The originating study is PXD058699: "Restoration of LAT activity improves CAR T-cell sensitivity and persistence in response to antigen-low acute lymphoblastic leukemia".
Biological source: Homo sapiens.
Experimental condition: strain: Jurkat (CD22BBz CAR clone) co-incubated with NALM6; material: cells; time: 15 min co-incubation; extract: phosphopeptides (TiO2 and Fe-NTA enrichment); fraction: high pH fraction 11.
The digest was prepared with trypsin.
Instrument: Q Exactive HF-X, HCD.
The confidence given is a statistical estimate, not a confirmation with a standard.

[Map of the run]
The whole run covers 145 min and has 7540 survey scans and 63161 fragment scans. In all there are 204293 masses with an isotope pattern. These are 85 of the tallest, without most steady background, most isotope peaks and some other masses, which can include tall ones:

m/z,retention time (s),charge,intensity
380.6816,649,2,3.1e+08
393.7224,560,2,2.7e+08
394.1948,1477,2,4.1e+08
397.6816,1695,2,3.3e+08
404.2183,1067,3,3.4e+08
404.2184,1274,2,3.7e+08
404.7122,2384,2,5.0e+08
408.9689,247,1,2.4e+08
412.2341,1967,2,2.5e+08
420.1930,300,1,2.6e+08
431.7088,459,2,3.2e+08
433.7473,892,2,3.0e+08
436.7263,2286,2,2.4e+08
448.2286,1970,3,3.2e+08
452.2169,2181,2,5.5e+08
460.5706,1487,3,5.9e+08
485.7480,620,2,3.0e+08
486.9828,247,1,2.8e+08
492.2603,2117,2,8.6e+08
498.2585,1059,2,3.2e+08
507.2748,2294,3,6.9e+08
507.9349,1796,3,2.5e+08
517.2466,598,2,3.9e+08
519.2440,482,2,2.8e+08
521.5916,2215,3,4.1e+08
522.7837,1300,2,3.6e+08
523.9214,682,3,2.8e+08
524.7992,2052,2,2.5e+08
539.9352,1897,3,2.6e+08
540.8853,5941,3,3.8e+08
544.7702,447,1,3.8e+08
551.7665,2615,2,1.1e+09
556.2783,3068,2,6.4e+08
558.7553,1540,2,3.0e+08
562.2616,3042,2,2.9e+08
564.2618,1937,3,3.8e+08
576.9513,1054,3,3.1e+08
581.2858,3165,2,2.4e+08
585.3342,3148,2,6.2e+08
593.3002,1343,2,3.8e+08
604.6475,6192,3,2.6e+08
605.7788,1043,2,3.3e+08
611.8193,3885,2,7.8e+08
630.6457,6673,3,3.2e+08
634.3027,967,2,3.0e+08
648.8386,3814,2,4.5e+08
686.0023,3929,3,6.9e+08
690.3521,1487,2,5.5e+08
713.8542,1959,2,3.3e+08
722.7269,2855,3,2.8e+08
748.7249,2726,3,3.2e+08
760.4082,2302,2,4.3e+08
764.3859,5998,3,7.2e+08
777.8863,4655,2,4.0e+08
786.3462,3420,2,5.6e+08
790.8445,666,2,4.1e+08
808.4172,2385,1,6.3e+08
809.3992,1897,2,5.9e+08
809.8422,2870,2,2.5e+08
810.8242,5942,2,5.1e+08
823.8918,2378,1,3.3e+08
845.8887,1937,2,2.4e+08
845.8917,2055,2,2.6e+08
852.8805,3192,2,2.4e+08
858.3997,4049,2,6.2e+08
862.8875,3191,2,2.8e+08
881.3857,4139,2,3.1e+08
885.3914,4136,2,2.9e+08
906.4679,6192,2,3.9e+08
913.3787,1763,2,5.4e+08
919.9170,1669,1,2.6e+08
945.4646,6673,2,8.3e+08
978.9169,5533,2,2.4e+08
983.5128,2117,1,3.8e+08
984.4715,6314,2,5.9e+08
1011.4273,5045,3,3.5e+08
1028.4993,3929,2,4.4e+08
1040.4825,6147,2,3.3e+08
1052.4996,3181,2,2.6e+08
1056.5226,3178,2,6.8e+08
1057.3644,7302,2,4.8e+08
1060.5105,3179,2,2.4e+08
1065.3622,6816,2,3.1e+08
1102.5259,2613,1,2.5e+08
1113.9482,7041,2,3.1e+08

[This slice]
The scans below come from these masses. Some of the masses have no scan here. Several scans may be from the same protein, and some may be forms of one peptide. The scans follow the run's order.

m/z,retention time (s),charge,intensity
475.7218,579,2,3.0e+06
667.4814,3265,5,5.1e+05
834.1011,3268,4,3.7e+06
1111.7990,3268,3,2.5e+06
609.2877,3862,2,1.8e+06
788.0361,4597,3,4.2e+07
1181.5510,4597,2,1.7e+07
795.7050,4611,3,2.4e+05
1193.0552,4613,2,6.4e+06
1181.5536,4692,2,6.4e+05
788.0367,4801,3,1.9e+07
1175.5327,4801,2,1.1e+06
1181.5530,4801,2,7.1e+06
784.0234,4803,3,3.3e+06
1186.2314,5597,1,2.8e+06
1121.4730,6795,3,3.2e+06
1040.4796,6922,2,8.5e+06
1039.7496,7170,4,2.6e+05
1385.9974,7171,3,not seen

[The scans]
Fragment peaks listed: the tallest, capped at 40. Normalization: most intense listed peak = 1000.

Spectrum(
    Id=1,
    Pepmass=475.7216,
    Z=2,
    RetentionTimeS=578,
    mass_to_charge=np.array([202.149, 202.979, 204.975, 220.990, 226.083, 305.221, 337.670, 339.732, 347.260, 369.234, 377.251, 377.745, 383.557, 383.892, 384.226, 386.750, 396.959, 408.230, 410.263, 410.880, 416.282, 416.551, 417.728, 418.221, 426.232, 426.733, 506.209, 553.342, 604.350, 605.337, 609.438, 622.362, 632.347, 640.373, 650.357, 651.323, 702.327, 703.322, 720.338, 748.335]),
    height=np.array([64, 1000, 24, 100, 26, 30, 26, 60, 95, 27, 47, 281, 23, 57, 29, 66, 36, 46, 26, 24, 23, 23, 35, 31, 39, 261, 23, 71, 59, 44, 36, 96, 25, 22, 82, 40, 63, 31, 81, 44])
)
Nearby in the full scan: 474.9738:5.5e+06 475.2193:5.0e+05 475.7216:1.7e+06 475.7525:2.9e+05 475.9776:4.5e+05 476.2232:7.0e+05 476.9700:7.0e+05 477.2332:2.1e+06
Assignment: K(+4)S(ph)HS(ph)PVK(+4)
Match probability: 99%
Peak identities:
ion	m/z
b2-H3PO4+	202.149
y3+	347.260
y4-H3PO4+	416.282
p-H3PO4++	426.733
b4-H3PO4+	506.209
y5-H3PO4+	553.342
y5+	651.323
b6-H3PO4+	702.327
y6-H3PO4+	720.338

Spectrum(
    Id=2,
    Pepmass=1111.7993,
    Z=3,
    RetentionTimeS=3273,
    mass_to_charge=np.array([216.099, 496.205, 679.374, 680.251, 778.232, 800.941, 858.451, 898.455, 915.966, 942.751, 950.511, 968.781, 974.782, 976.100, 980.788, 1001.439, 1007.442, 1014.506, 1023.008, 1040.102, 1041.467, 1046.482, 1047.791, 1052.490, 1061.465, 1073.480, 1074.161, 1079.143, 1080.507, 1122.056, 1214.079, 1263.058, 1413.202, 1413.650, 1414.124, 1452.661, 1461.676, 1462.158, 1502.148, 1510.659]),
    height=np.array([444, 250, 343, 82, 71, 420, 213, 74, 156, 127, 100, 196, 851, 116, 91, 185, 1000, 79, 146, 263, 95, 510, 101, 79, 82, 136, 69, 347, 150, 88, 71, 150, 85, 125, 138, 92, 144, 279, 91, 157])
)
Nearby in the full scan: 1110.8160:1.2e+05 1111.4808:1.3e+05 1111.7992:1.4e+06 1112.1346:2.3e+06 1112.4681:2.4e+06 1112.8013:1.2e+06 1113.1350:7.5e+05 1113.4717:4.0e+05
Assignment: SQPPGEDS(ph)DT(ph)DVDDDSRPPGRPAEVHLER
Match probability: 90%
Peak identities:
ion	m/z
b2+	216.099
PPGED internal	496.205
y12++	679.374
y14++	800.941
y15++	858.451
y16++	915.966
y8+	950.511
y18-NH3++	1014.506
y18++	1023.008
y27+++	1040.102
p-H3PO4+++	1079.143
y20-H3PO4++	1122.056
y22-H3PO4++	1263.058
y27-H3PO4++	1510.659

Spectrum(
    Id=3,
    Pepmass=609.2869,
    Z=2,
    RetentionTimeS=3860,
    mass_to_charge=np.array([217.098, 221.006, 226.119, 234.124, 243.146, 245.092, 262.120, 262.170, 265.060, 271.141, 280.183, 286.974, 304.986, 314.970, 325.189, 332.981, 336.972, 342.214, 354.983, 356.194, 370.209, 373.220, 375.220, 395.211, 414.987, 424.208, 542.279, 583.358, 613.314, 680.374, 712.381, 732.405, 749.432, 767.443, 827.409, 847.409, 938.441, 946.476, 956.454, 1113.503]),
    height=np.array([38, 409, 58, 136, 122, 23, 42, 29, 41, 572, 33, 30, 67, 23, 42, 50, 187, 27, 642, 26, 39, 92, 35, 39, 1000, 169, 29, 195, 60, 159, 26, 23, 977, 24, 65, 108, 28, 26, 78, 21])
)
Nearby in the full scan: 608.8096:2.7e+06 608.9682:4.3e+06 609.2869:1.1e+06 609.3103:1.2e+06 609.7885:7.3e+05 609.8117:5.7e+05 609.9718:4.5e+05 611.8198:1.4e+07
Assignment: NFEDVAFDEK(+4)
Match probability: 90%
Peak identities:
ion	m/z
a2+	234.124
b2-NH3+	245.092
b2+	262.120
y2-H2O+	262.170
y2+	280.183
y3+	395.211
y4+	542.279
y5+	613.314
y6+	712.381
y7+	827.409
y8-H2O+	938.441
y8+	956.454

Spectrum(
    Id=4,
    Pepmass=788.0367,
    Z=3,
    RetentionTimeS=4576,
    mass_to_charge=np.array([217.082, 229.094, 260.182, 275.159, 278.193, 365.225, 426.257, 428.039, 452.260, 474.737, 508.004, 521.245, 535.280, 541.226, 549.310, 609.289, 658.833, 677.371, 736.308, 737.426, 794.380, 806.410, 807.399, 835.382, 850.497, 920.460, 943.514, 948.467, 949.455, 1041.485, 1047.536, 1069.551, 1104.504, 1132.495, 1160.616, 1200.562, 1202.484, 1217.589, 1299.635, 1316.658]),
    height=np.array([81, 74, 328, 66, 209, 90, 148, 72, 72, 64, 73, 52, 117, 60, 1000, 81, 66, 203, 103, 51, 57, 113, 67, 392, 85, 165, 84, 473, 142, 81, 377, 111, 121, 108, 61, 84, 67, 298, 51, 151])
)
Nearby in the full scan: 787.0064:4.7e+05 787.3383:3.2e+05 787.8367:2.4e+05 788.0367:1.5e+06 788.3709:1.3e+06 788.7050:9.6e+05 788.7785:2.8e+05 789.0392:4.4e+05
Assignment: R(+6)PPS(ph)PDVIVLS(ph)DNEQPSSPR(+6)
Match probability: 99%
Peak identities:
ion	m/z
b2+	260.182
y5++	275.159
y2+	278.193
y3+	365.225
b4-H3PO4+	426.257
y4+	452.260
b8++	474.737
y5+	549.310
y12-H3PO4++	658.833
y6+	677.371
b6+	736.308
b14-H3PO4++	794.380
y7+	806.410
b7+	835.382
b8-H3PO4+	850.497
y8+	920.460
b8+	948.467
b9+	1047.536
y10-H3PO4+	1104.504
b10+	1160.616
y10+	1202.484
y11-H3PO4+	1217.589
y12-H3PO4+	1316.658

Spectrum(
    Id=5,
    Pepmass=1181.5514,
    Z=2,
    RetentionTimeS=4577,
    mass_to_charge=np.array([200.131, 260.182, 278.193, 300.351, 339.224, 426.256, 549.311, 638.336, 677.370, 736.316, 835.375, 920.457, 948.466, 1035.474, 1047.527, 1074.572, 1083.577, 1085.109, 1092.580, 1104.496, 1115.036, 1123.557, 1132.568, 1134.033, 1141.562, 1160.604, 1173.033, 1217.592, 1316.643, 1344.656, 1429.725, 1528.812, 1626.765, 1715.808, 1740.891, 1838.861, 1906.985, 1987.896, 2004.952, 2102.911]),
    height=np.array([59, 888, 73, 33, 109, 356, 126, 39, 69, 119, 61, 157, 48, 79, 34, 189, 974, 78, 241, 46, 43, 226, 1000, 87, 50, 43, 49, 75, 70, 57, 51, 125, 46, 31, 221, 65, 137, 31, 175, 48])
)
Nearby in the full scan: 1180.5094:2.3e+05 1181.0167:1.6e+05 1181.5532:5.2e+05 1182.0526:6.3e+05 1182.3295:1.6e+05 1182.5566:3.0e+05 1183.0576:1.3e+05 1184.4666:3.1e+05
Same neutral mass as scan 4, at another charge and at about the same time. The peaks in common include scan 4's b7+, b8+, b9+, b10+, y2+, y5+, y6+ and y8+.
Assignment: R(+6)PPS(ph)PDVIVLS(ph)DNEQPSSPR(+6)
Match probability: 95%
Peak identities:
ion	m/z
b2+	260.182
y2+	278.193
b3-H2O+	339.224
b4-H3PO4+	426.256
y5+	549.311
b6-H3PO4+	638.336
y6+	677.370
b6+	736.316
b7+	835.375
y8+	920.457
b8+	948.466
y9+	1035.474
b9+	1047.527
y10-H3PO4+	1104.496
p-H3PO4++	1132.568
b10+	1160.604
p-NH3++	1173.033
y11-H3PO4+	1217.592
y12-H3PO4+	1316.643
b12-H3PO4+	1344.656
y13-H3PO4+	1429.725
y14-H3PO4+	1528.812
y14+	1626.765
b15-H3PO4+	1715.808
y16-H3PO4+	1740.891
y16+	1838.861
y18-H3PO4+	2004.952
y18+	2102.911

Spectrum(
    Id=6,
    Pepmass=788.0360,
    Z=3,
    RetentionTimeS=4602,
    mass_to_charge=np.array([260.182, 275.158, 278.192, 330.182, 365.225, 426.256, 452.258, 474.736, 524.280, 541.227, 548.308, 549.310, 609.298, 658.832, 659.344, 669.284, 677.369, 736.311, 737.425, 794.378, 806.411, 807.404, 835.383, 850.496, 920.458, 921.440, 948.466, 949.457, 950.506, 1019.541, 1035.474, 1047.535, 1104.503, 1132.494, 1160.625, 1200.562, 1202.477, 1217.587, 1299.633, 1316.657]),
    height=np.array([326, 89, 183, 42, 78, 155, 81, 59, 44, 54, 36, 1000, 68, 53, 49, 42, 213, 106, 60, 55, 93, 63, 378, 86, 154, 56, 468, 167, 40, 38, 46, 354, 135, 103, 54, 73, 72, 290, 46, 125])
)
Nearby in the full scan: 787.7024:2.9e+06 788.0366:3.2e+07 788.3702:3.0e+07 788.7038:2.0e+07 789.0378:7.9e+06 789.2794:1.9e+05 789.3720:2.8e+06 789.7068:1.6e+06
Same neutral mass as scan 5, in a different charge state and at about the same time. Recurring here: that scan's b8+, b9+, b10+, y2+, y5+, y6+, y8+ and y9+.
Assignment: R(+6)PPS(ph)PDVIVLS(ph)DNEQPSSPR(+6)
Match probability: 99%
Peak identities:
ion	m/z
b2+	260.182
y5++	275.158
y2+	278.192
y6-H2O++	330.182
y3+	365.225
b4-H3PO4+	426.256
y4+	452.258
b8++	474.736
y5+	549.310
y11-H3PO4++	609.298
y12-H3PO4++	658.832
y6+	677.369
b6+	736.311
b14-H3PO4++	794.378
y7+	806.411
b7+	835.383
b8-H3PO4+	850.496
y8+	920.458
b8+	948.466
a9+	1019.541
y9+	1035.474
b9+	1047.535
y10-H3PO4+	1104.503
b10+	1160.625
y10+	1202.477
y11-H3PO4+	1217.587
y12-H3PO4+	1316.657

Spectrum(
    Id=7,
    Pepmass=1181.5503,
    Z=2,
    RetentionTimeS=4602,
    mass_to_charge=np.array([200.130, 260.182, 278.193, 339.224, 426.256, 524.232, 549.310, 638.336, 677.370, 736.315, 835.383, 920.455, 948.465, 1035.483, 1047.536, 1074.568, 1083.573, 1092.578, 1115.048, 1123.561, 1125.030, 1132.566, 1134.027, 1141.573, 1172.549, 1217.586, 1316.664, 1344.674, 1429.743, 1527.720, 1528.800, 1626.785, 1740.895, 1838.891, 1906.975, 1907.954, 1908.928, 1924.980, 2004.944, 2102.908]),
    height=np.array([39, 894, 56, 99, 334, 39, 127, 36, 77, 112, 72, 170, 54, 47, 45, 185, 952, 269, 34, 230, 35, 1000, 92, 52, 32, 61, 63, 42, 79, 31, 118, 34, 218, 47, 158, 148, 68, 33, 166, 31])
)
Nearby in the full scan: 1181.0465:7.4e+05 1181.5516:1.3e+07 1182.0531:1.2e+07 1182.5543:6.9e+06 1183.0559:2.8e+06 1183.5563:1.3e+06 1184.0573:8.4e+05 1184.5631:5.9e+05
Same neutral mass as scan 6, in a different charge state and at about the same time. The peaks in common include scan 6's b7+, b8+, b9+, y2+, y5+, y6+, y8+ and y9+.
Assignment: R(+6)PPS(ph)PDVIVLS(ph)DNEQPSSPR(+6)
Match probability: 98%
Peak identities:
ion	m/z
b2+	260.182
y2+	278.193
b3-H2O+	339.224
b4-H3PO4+	426.256
b4+	524.232
y5+	549.310
b6-H3PO4+	638.336
y6+	677.370
b6+	736.315
b7+	835.383
y8+	920.455
b8+	948.465
y9+	1035.483
b9+	1047.536
p-H3PO4++	1132.566
p-H2O++	1172.549
y11-H3PO4+	1217.586
y12-H3PO4+	1316.664
b12-H3PO4+	1344.674
y13-H3PO4+	1429.743
y13+	1527.720
y14-H3PO4+	1528.800
y14+	1626.785
y16-H3PO4+	1740.895
y18-H3PO4+	2004.944
y18+	2102.908

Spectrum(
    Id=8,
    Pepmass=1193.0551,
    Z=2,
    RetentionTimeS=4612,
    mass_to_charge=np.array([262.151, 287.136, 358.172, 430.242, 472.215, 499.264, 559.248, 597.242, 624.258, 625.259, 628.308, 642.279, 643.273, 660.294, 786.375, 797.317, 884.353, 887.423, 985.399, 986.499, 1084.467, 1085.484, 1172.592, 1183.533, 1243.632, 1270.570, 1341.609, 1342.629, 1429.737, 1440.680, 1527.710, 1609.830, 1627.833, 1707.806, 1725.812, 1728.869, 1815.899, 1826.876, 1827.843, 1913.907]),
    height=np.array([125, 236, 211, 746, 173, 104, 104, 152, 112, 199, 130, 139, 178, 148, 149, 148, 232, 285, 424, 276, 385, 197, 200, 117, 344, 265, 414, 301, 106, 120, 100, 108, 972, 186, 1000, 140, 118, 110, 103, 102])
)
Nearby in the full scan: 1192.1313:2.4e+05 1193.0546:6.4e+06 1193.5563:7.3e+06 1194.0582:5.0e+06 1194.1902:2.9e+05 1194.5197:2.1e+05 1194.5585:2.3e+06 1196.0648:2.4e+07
Assignment: SAQANSTPTSVASVVTSAES(ph)PASR
Match probability: 99%
Peak identities:
ion	m/z
y2+	262.151
b3+	287.136
b4+	358.172
y4+	430.242
b5+	472.215
y5-H3PO4+	499.264
b6+	559.248
y5+	597.242
y6-H3PO4+	628.308
b7-H2O+	642.279
b7-NH3+	643.273
b7+	660.294
y8-H3PO4+	786.375
y7+	797.317
y8+	884.353
y9-H3PO4+	887.423
y9+	985.399
y10-H3PO4+	986.499
y10+	1084.467
y12-H3PO4+	1172.592
y11+	1183.533
y13-H3PO4+	1243.632
y12+	1270.570
y13+	1341.609
y15-H3PO4+	1429.737
y14+	1440.680
y15+	1527.710
y17-H3PO4+	1627.833
y17-H2O+	1707.806
y17+	1725.812
y18-H3PO4+	1728.869
y19-H3PO4+	1815.899
y18+	1826.876
y19+	1913.907

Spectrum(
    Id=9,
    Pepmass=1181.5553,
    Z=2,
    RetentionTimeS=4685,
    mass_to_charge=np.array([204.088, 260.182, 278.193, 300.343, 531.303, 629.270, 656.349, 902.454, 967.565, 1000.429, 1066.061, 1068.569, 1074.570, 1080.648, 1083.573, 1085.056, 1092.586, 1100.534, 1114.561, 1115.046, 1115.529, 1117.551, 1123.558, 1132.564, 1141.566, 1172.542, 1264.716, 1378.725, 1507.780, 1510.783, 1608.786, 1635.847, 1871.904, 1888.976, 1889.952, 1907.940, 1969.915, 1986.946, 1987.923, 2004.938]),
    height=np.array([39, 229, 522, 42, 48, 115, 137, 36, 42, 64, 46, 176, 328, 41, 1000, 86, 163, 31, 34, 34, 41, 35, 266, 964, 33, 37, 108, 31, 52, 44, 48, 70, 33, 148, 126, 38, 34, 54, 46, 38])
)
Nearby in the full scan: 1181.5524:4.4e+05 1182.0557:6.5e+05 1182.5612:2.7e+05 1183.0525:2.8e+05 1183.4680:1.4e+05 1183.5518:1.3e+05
Assignment: R(+6)PPSPDVIVLS(ph)DNEQPSS(ph)PR(+6)
Match probability: 85%
Peak identities:
ion	m/z
b2+	260.182
y2+	278.193
y5-H3PO4+	531.303
y5+	629.270
b6+	656.349
y8-H3PO4+	902.454
b9+	967.565
y8+	1000.429
b10+	1080.648
p-H3PO4++	1132.564
p-H2O++	1172.542
b12-H3PO4+	1264.716
b13-H3PO4+	1378.725
b14-H3PO4+	1507.780
y14-H3PO4+	1608.786
b15-H3PO4+	1635.847
b18-H3PO4+	1986.946
y18-H3PO4+	2004.938

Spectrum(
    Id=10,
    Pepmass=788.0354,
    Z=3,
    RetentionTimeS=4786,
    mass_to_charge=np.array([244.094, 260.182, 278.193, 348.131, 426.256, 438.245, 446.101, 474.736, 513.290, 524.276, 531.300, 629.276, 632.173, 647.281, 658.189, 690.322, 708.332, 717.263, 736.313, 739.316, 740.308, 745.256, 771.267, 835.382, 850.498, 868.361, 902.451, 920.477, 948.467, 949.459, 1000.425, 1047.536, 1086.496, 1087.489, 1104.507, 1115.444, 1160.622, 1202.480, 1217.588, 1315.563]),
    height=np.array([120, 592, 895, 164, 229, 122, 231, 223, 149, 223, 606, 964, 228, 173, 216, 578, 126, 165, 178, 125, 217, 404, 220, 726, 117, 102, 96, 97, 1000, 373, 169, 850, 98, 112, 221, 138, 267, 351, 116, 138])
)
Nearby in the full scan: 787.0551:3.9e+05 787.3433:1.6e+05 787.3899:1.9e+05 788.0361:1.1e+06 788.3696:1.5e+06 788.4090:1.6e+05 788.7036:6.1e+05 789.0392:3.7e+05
The same neutral mass as scan 7, in a different charge state, but 3 min later. A modification may sit on another residue here, which would move the fragments between the two sites. Shared peaks include that scan's b2+, b6+, b7+, b8+, b9+ and y2+.
Assignment: R(+6)PPS(ph)PDVIVLSDNEQPSS(ph)PR(+6)
Match probability: 95%
Not ruled out: R(+6)PPS(ph)PDVIVLSDNEQPS(ph)SPR(+6) - 5%
Peak identities for the first candidate:
ion	m/z
NE internal	244.094
b2+	260.182
y2+	278.193
b4-H3PO4+	426.256
b8++	474.736
b9++	524.276
y5-H3PO4+	531.300
y5+	629.276
b6+	736.313
y6-NH3+	740.308
b7+	835.382
y7-H2O+	868.361
y8-H3PO4+	902.451
a8+	920.477
b8+	948.467
y8+	1000.425
b9+	1047.536
y10-H3PO4+	1104.507
y9+	1115.444
b10+	1160.622
y10+	1202.480
y11-H3PO4+	1217.588
y11+	1315.563

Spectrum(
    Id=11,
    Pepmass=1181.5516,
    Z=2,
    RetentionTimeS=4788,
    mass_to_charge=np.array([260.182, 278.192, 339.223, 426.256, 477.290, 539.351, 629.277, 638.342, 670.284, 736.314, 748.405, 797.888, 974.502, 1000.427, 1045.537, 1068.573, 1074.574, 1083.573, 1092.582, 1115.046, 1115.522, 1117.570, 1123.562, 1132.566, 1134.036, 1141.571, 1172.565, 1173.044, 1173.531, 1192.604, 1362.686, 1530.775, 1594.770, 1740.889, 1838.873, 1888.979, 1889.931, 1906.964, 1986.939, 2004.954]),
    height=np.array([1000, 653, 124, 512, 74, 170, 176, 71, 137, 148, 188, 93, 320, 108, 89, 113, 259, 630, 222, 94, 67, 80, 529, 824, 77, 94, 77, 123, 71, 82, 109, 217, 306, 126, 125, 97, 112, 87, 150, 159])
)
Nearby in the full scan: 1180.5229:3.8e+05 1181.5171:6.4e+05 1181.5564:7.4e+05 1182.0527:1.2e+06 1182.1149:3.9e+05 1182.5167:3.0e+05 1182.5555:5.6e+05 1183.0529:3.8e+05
The same neutral mass as scan 4, at another charge, but 4 min later. A modification may sit on another residue here, which would move the fragments between the two sites. Recurring here: scan 4's b2+, b6+ and y2+.
Assignment: R(+6)PPS(ph)PDVIVLSDNEQPSS(ph)PR(+6)
Match probability: 85%
Peak identities:
ion	m/z
b2+	260.182
y2+	278.192
b3-H2O+	339.223
b4-H3PO4+	426.256
y5+	629.277
b6-H3PO4+	638.342
b6+	736.314
y8+	1000.427
p-H3PO4++	1132.566
p-NH3++	1173.044
b12+	1362.686
y16-H3PO4+	1740.889
y16+	1838.873
b18-H3PO4+	1986.939
y18-H3PO4+	2004.954

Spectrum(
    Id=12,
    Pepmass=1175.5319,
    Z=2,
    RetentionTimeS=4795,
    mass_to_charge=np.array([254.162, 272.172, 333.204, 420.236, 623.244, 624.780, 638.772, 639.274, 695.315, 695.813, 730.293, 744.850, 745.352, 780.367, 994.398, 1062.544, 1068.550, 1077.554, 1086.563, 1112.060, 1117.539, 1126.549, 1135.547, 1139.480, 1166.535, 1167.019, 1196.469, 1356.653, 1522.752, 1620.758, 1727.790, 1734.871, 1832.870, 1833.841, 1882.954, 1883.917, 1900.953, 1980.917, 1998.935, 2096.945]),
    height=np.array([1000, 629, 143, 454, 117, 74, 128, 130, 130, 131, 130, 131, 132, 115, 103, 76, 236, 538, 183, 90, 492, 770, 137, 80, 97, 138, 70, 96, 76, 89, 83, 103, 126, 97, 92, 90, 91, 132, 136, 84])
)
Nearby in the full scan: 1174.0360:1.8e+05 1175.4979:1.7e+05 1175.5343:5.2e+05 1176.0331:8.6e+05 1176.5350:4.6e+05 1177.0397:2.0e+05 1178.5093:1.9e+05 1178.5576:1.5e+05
Assignment: RPPS(ph)PDVIVLSDNEQPSS(ph)PR
Match probability: 85%
Peak identities:
ion	m/z
b2+	254.162
y2+	272.172
b3-H2O+	333.204
b4-H3PO4+	420.236
y5+	623.244
y12-H2O++	695.813
b6+	730.293
y8+	994.398
p-H3PO4++	1126.549
p-H2O++	1166.535
p-NH3++	1167.019
y10+	1196.469
b12+	1356.653
y14+	1620.758
b15+	1727.790
y16-H3PO4+	1734.871
y16+	1832.870
b18-H3PO4+	1980.917
y18-H3PO4+	1998.935

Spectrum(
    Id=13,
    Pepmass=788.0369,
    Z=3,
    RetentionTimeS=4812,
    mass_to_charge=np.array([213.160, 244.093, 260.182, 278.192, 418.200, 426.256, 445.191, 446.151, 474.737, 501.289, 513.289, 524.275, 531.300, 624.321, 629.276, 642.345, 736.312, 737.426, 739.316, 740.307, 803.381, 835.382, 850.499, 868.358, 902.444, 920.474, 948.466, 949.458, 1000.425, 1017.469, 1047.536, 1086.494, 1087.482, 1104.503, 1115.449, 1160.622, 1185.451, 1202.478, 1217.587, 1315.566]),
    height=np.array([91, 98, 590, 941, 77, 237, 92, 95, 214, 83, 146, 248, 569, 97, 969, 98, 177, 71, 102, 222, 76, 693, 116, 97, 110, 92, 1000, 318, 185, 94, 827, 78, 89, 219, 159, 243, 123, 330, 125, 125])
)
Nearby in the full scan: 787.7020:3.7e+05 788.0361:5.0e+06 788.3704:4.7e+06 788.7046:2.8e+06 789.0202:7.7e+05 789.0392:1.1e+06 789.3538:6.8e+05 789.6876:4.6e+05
Same neutral mass as scan 11, at another charge and at about the same time. The peaks in common include scan 11's b2+, b6+, y2+, y5+ and y8+.
Assignment: R(+6)PPS(ph)PDVIVLSDNEQPSS(ph)PR(+6)
Match probability: 98%
Peak identities:
ion	m/z
VI internal	213.160
NE internal	244.093
b2+	260.182
y2+	278.192
b4-H3PO4+	426.256
y3+	445.191
SDNE internal	446.151
b8++	474.737
b9++	524.275
y5-H3PO4+	531.300
y5+	629.276
b6+	736.312
y6-NH3+	740.307
b14++	803.381
b7+	835.382
y8-H3PO4+	902.444
a8+	920.474
b8+	948.466
y8+	1000.425
y9-H3PO4+	1017.469
b9+	1047.536
y10-H3PO4+	1104.503
y9+	1115.449
b10+	1160.622
y10-NH3+	1185.451
y10+	1202.478
y11-H3PO4+	1217.587
y11+	1315.566

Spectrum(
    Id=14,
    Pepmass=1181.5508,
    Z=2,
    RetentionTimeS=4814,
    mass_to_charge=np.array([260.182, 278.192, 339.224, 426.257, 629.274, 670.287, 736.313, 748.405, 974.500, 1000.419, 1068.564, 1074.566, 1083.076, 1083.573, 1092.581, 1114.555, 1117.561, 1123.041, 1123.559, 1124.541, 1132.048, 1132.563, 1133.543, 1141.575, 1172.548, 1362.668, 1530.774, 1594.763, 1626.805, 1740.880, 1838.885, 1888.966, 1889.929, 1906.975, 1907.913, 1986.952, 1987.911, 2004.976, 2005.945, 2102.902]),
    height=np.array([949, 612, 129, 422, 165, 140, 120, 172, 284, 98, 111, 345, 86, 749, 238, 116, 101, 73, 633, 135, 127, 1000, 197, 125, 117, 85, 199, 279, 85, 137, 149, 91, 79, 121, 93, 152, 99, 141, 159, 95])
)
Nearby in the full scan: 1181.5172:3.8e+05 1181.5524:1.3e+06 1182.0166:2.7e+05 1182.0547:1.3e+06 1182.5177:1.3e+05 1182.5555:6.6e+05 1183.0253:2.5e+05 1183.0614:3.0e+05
The same neutral mass as scan 6, at another charge, but 4 min later. A modification may sit on another residue here, which would move the fragments between the two sites. The peaks in common include scan 6's b2+, b6+ and y2+.
Assignment: R(+6)PPS(ph)PDVIVLSDNEQPSS(ph)PR(+6)
Match probability: 75%
Peak identities:
ion	m/z
b2+	260.182
y2+	278.192
b3-H2O+	339.224
b4-H3PO4+	426.257
y5+	629.274
b6+	736.313
y8+	1000.419
p-H3PO4++	1132.563
p-H2O++	1172.548
b12+	1362.668
y14+	1626.805
y16-H3PO4+	1740.880
y16+	1838.885
y17-H3PO4+	1907.913
b18-H3PO4+	1986.952
y18+	2102.902

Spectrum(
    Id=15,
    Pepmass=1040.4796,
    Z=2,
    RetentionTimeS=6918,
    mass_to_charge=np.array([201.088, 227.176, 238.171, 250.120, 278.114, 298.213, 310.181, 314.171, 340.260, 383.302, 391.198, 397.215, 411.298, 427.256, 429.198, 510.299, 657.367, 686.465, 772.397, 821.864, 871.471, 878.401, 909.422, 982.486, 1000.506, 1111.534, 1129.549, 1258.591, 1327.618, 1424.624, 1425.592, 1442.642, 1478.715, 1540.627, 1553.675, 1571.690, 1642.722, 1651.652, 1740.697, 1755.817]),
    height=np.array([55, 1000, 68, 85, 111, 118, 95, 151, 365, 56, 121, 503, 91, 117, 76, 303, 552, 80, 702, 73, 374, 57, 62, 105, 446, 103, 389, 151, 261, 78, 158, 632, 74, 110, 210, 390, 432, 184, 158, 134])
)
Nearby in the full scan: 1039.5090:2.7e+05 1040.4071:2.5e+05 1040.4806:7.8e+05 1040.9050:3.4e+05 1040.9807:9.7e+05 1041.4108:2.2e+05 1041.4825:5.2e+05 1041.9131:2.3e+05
Assignment: LLLAEDS(ph)EEEVDFLSER(+6)
Match probability: 99%
Peak identities:
ion	m/z
AE internal	201.088
b2+	227.176
LLA internal	298.213
y2+	310.181
LAE internal	314.171
b3+	340.260
a4+	383.302
y3+	397.215
b4+	411.298
LLAE internal	427.256
LAED internal	429.198
y4+	510.299
y5+	657.367
y6+	772.397
y14-H3PO4++	821.864
y7+	871.471
y15-H3PO4++	878.401
y8+	1000.506
y9+	1129.549
y10+	1258.591
y11-H3PO4+	1327.618
y11+	1425.592
y12-H3PO4+	1442.642
y12+	1540.627
y13-H3PO4+	1571.690
y14-H3PO4+	1642.722
y13-H2O+	1651.652
y14+	1740.697
y15-H3PO4+	1755.817

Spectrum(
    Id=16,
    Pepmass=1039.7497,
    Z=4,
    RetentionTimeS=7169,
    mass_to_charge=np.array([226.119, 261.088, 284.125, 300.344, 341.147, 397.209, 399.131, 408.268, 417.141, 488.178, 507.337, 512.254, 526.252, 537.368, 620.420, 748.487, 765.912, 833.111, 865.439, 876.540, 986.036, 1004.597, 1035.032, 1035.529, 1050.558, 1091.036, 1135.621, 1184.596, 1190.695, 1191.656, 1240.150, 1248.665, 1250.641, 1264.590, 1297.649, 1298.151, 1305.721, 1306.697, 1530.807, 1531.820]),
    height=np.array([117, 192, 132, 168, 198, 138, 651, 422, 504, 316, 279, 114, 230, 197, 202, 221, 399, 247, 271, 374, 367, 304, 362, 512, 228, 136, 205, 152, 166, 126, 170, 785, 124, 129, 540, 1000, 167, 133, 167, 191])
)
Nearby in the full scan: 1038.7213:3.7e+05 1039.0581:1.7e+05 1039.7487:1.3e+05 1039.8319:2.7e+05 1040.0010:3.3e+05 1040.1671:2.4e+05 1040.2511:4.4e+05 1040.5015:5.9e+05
Assignment: VAYEGS(ph)DS(ph)EK(+4)GEGAEPLK(+4)VPVWEPQDWQQQLVNIR(+6)
Match probability: 60%
Not ruled out: VAY(ph)EGS(ph)DSEK(+4)GEGAEPLK(+4)VPVWEPQDWQQQLVNIR(+6) - 15%; VAY(ph)EGSDS(ph)EK(+4)GEGAEPLK(+4)VPVWEPQDWQQQLVNIR(+6) - 15%
Peak identities for the first candidate:
ion	m/z
PQD internal	341.147
y3+	408.268
y4+	507.337
PVWE internal	512.254
y5+	620.420
y6+	748.487
y12++	765.912
y7+	876.540
y8+	1004.597
b23-H3PO4++	1264.590
y10+	1305.721
y12+	1530.807
y12+ iso1	1531.820

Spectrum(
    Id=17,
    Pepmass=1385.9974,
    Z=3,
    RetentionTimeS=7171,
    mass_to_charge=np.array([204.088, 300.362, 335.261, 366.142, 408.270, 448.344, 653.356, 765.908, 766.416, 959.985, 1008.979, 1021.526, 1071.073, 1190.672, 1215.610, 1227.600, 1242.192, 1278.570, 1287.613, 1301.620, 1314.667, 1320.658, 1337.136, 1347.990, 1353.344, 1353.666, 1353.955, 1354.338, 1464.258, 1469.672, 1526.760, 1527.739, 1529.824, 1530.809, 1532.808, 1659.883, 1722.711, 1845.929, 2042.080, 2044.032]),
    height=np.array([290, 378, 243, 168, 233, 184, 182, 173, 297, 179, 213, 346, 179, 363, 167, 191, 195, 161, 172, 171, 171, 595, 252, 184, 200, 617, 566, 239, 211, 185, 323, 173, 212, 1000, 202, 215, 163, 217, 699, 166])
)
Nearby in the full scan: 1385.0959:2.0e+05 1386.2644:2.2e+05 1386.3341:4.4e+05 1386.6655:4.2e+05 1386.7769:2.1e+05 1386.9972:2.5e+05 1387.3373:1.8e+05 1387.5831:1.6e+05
Assignment: VAYEGS(ph)DS(ph)EK(+4)GEGAEPLK(+4)VPVWEPQDWQQQLVNIR(+6)
Match probability: 55%
Not ruled out: VAY(ph)EGS(ph)DSEK(+4)GEGAEPLK(+4)VPVWEPQDWQQQLVNIR(+6) - 25%; VAY(ph)EGSDS(ph)EK(+4)GEGAEPLK(+4)VPVWEPQDWQQQLVNIR(+6) - 10%
Peak identities for the first candidate:
ion	m/z
y3+	408.270
y10++	653.356
y12++	765.908
y12++ iso1	766.416
b19-H3PO4++	1008.979
y16++	1021.526
y17++	1071.073
y9+	1190.672
y20++	1242.192
p-H3PO4+++	1353.344
p-H3PO4+++ iso1	1353.666
y26++	1529.824
y12+	1530.809
y13+	1659.883
y14+	1845.929
y16+	2042.080

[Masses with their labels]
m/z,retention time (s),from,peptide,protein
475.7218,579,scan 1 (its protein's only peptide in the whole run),K(+4)S(ph)HS(ph)PVK(+4),NTHL1 (rests on one peptide)
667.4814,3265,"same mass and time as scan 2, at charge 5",SQPPGEDS(ph)DT(ph)DVDDDSRPPGRPAEVHLER,MDC1
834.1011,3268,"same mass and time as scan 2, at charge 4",SQPPGEDS(ph)DT(ph)DVDDDSRPPGRPAEVHLER,MDC1
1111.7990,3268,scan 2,SQPPGEDS(ph)DT(ph)DVDDDSRPPGRPAEVHLER,MDC1
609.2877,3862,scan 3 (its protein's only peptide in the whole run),NFEDVAFDEK(+4),P4HB (rests on one peptide)
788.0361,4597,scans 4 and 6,R(+6)PPS(ph)PDVIVLS(ph)DNEQPSSPR(+6),GATAD2A
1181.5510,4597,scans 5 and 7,R(+6)PPS(ph)PDVIVLS(ph)DNEQPSSPR(+6),GATAD2A
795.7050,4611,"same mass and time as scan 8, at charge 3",SAQANSTPTSVASVVTSAES(ph)PASR,GATAD2A
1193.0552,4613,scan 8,SAQANSTPTSVASVVTSAES(ph)PASR,GATAD2A
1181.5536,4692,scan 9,R(+6)PPSPDVIVLS(ph)DNEQPSS(ph)PR(+6),GATAD2A
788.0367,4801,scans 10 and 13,R(+6)PPS(ph)PDVIVLSDNEQPSS(ph)PR(+6),GATAD2A
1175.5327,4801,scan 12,RPPS(ph)PDVIVLSDNEQPSS(ph)PR,GATAD2A
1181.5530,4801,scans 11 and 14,R(+6)PPS(ph)PDVIVLSDNEQPSS(ph)PR(+6),GATAD2A
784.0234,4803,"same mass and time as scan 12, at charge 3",RPPS(ph)PDVIVLSDNEQPSS(ph)PR,GATAD2A
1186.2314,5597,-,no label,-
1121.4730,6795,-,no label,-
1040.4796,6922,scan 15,LLLAEDS(ph)EEEVDFLSER(+6),MDC1
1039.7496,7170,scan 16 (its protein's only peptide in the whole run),VAYEGS(ph)DS(ph)EK(+4)GEGAEPLK(+4)VPVWEPQDWQQQLVNIR(+6) (site uncertain),NTHL1 (rests on one peptide)
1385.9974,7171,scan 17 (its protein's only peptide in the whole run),VAYEGS(ph)DS(ph)EK(+4)GEGAEPLK(+4)VPVWEPQDWQQQLVNIR(+6) (site uncertain),NTHL1 (rests on one peptide)

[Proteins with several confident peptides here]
- Scans 1, 16 and 17: 2 peptides of Endonuclease III-like protein 1 (NTHL1, P78549). These scans cover residues 42-48 and 58-92 of its 304 residues.
- Scans 2 and 15: 2 peptides of Mediator of DNA damage checkpoint protein 1 (MDC1, Q14676). These scans cover residues 162-178 and 292-320 of its 2089 residues.
- Scans 4, 5, 6, 7, 8, 9, 10, 11, 12 and 13: 2 peptides of Transcriptional repressor p66-alpha (GATAD2A, Q86YP4). These scans cover residues 97-116 and 321-344 of its 633 residues. Scan 14 may belong here too.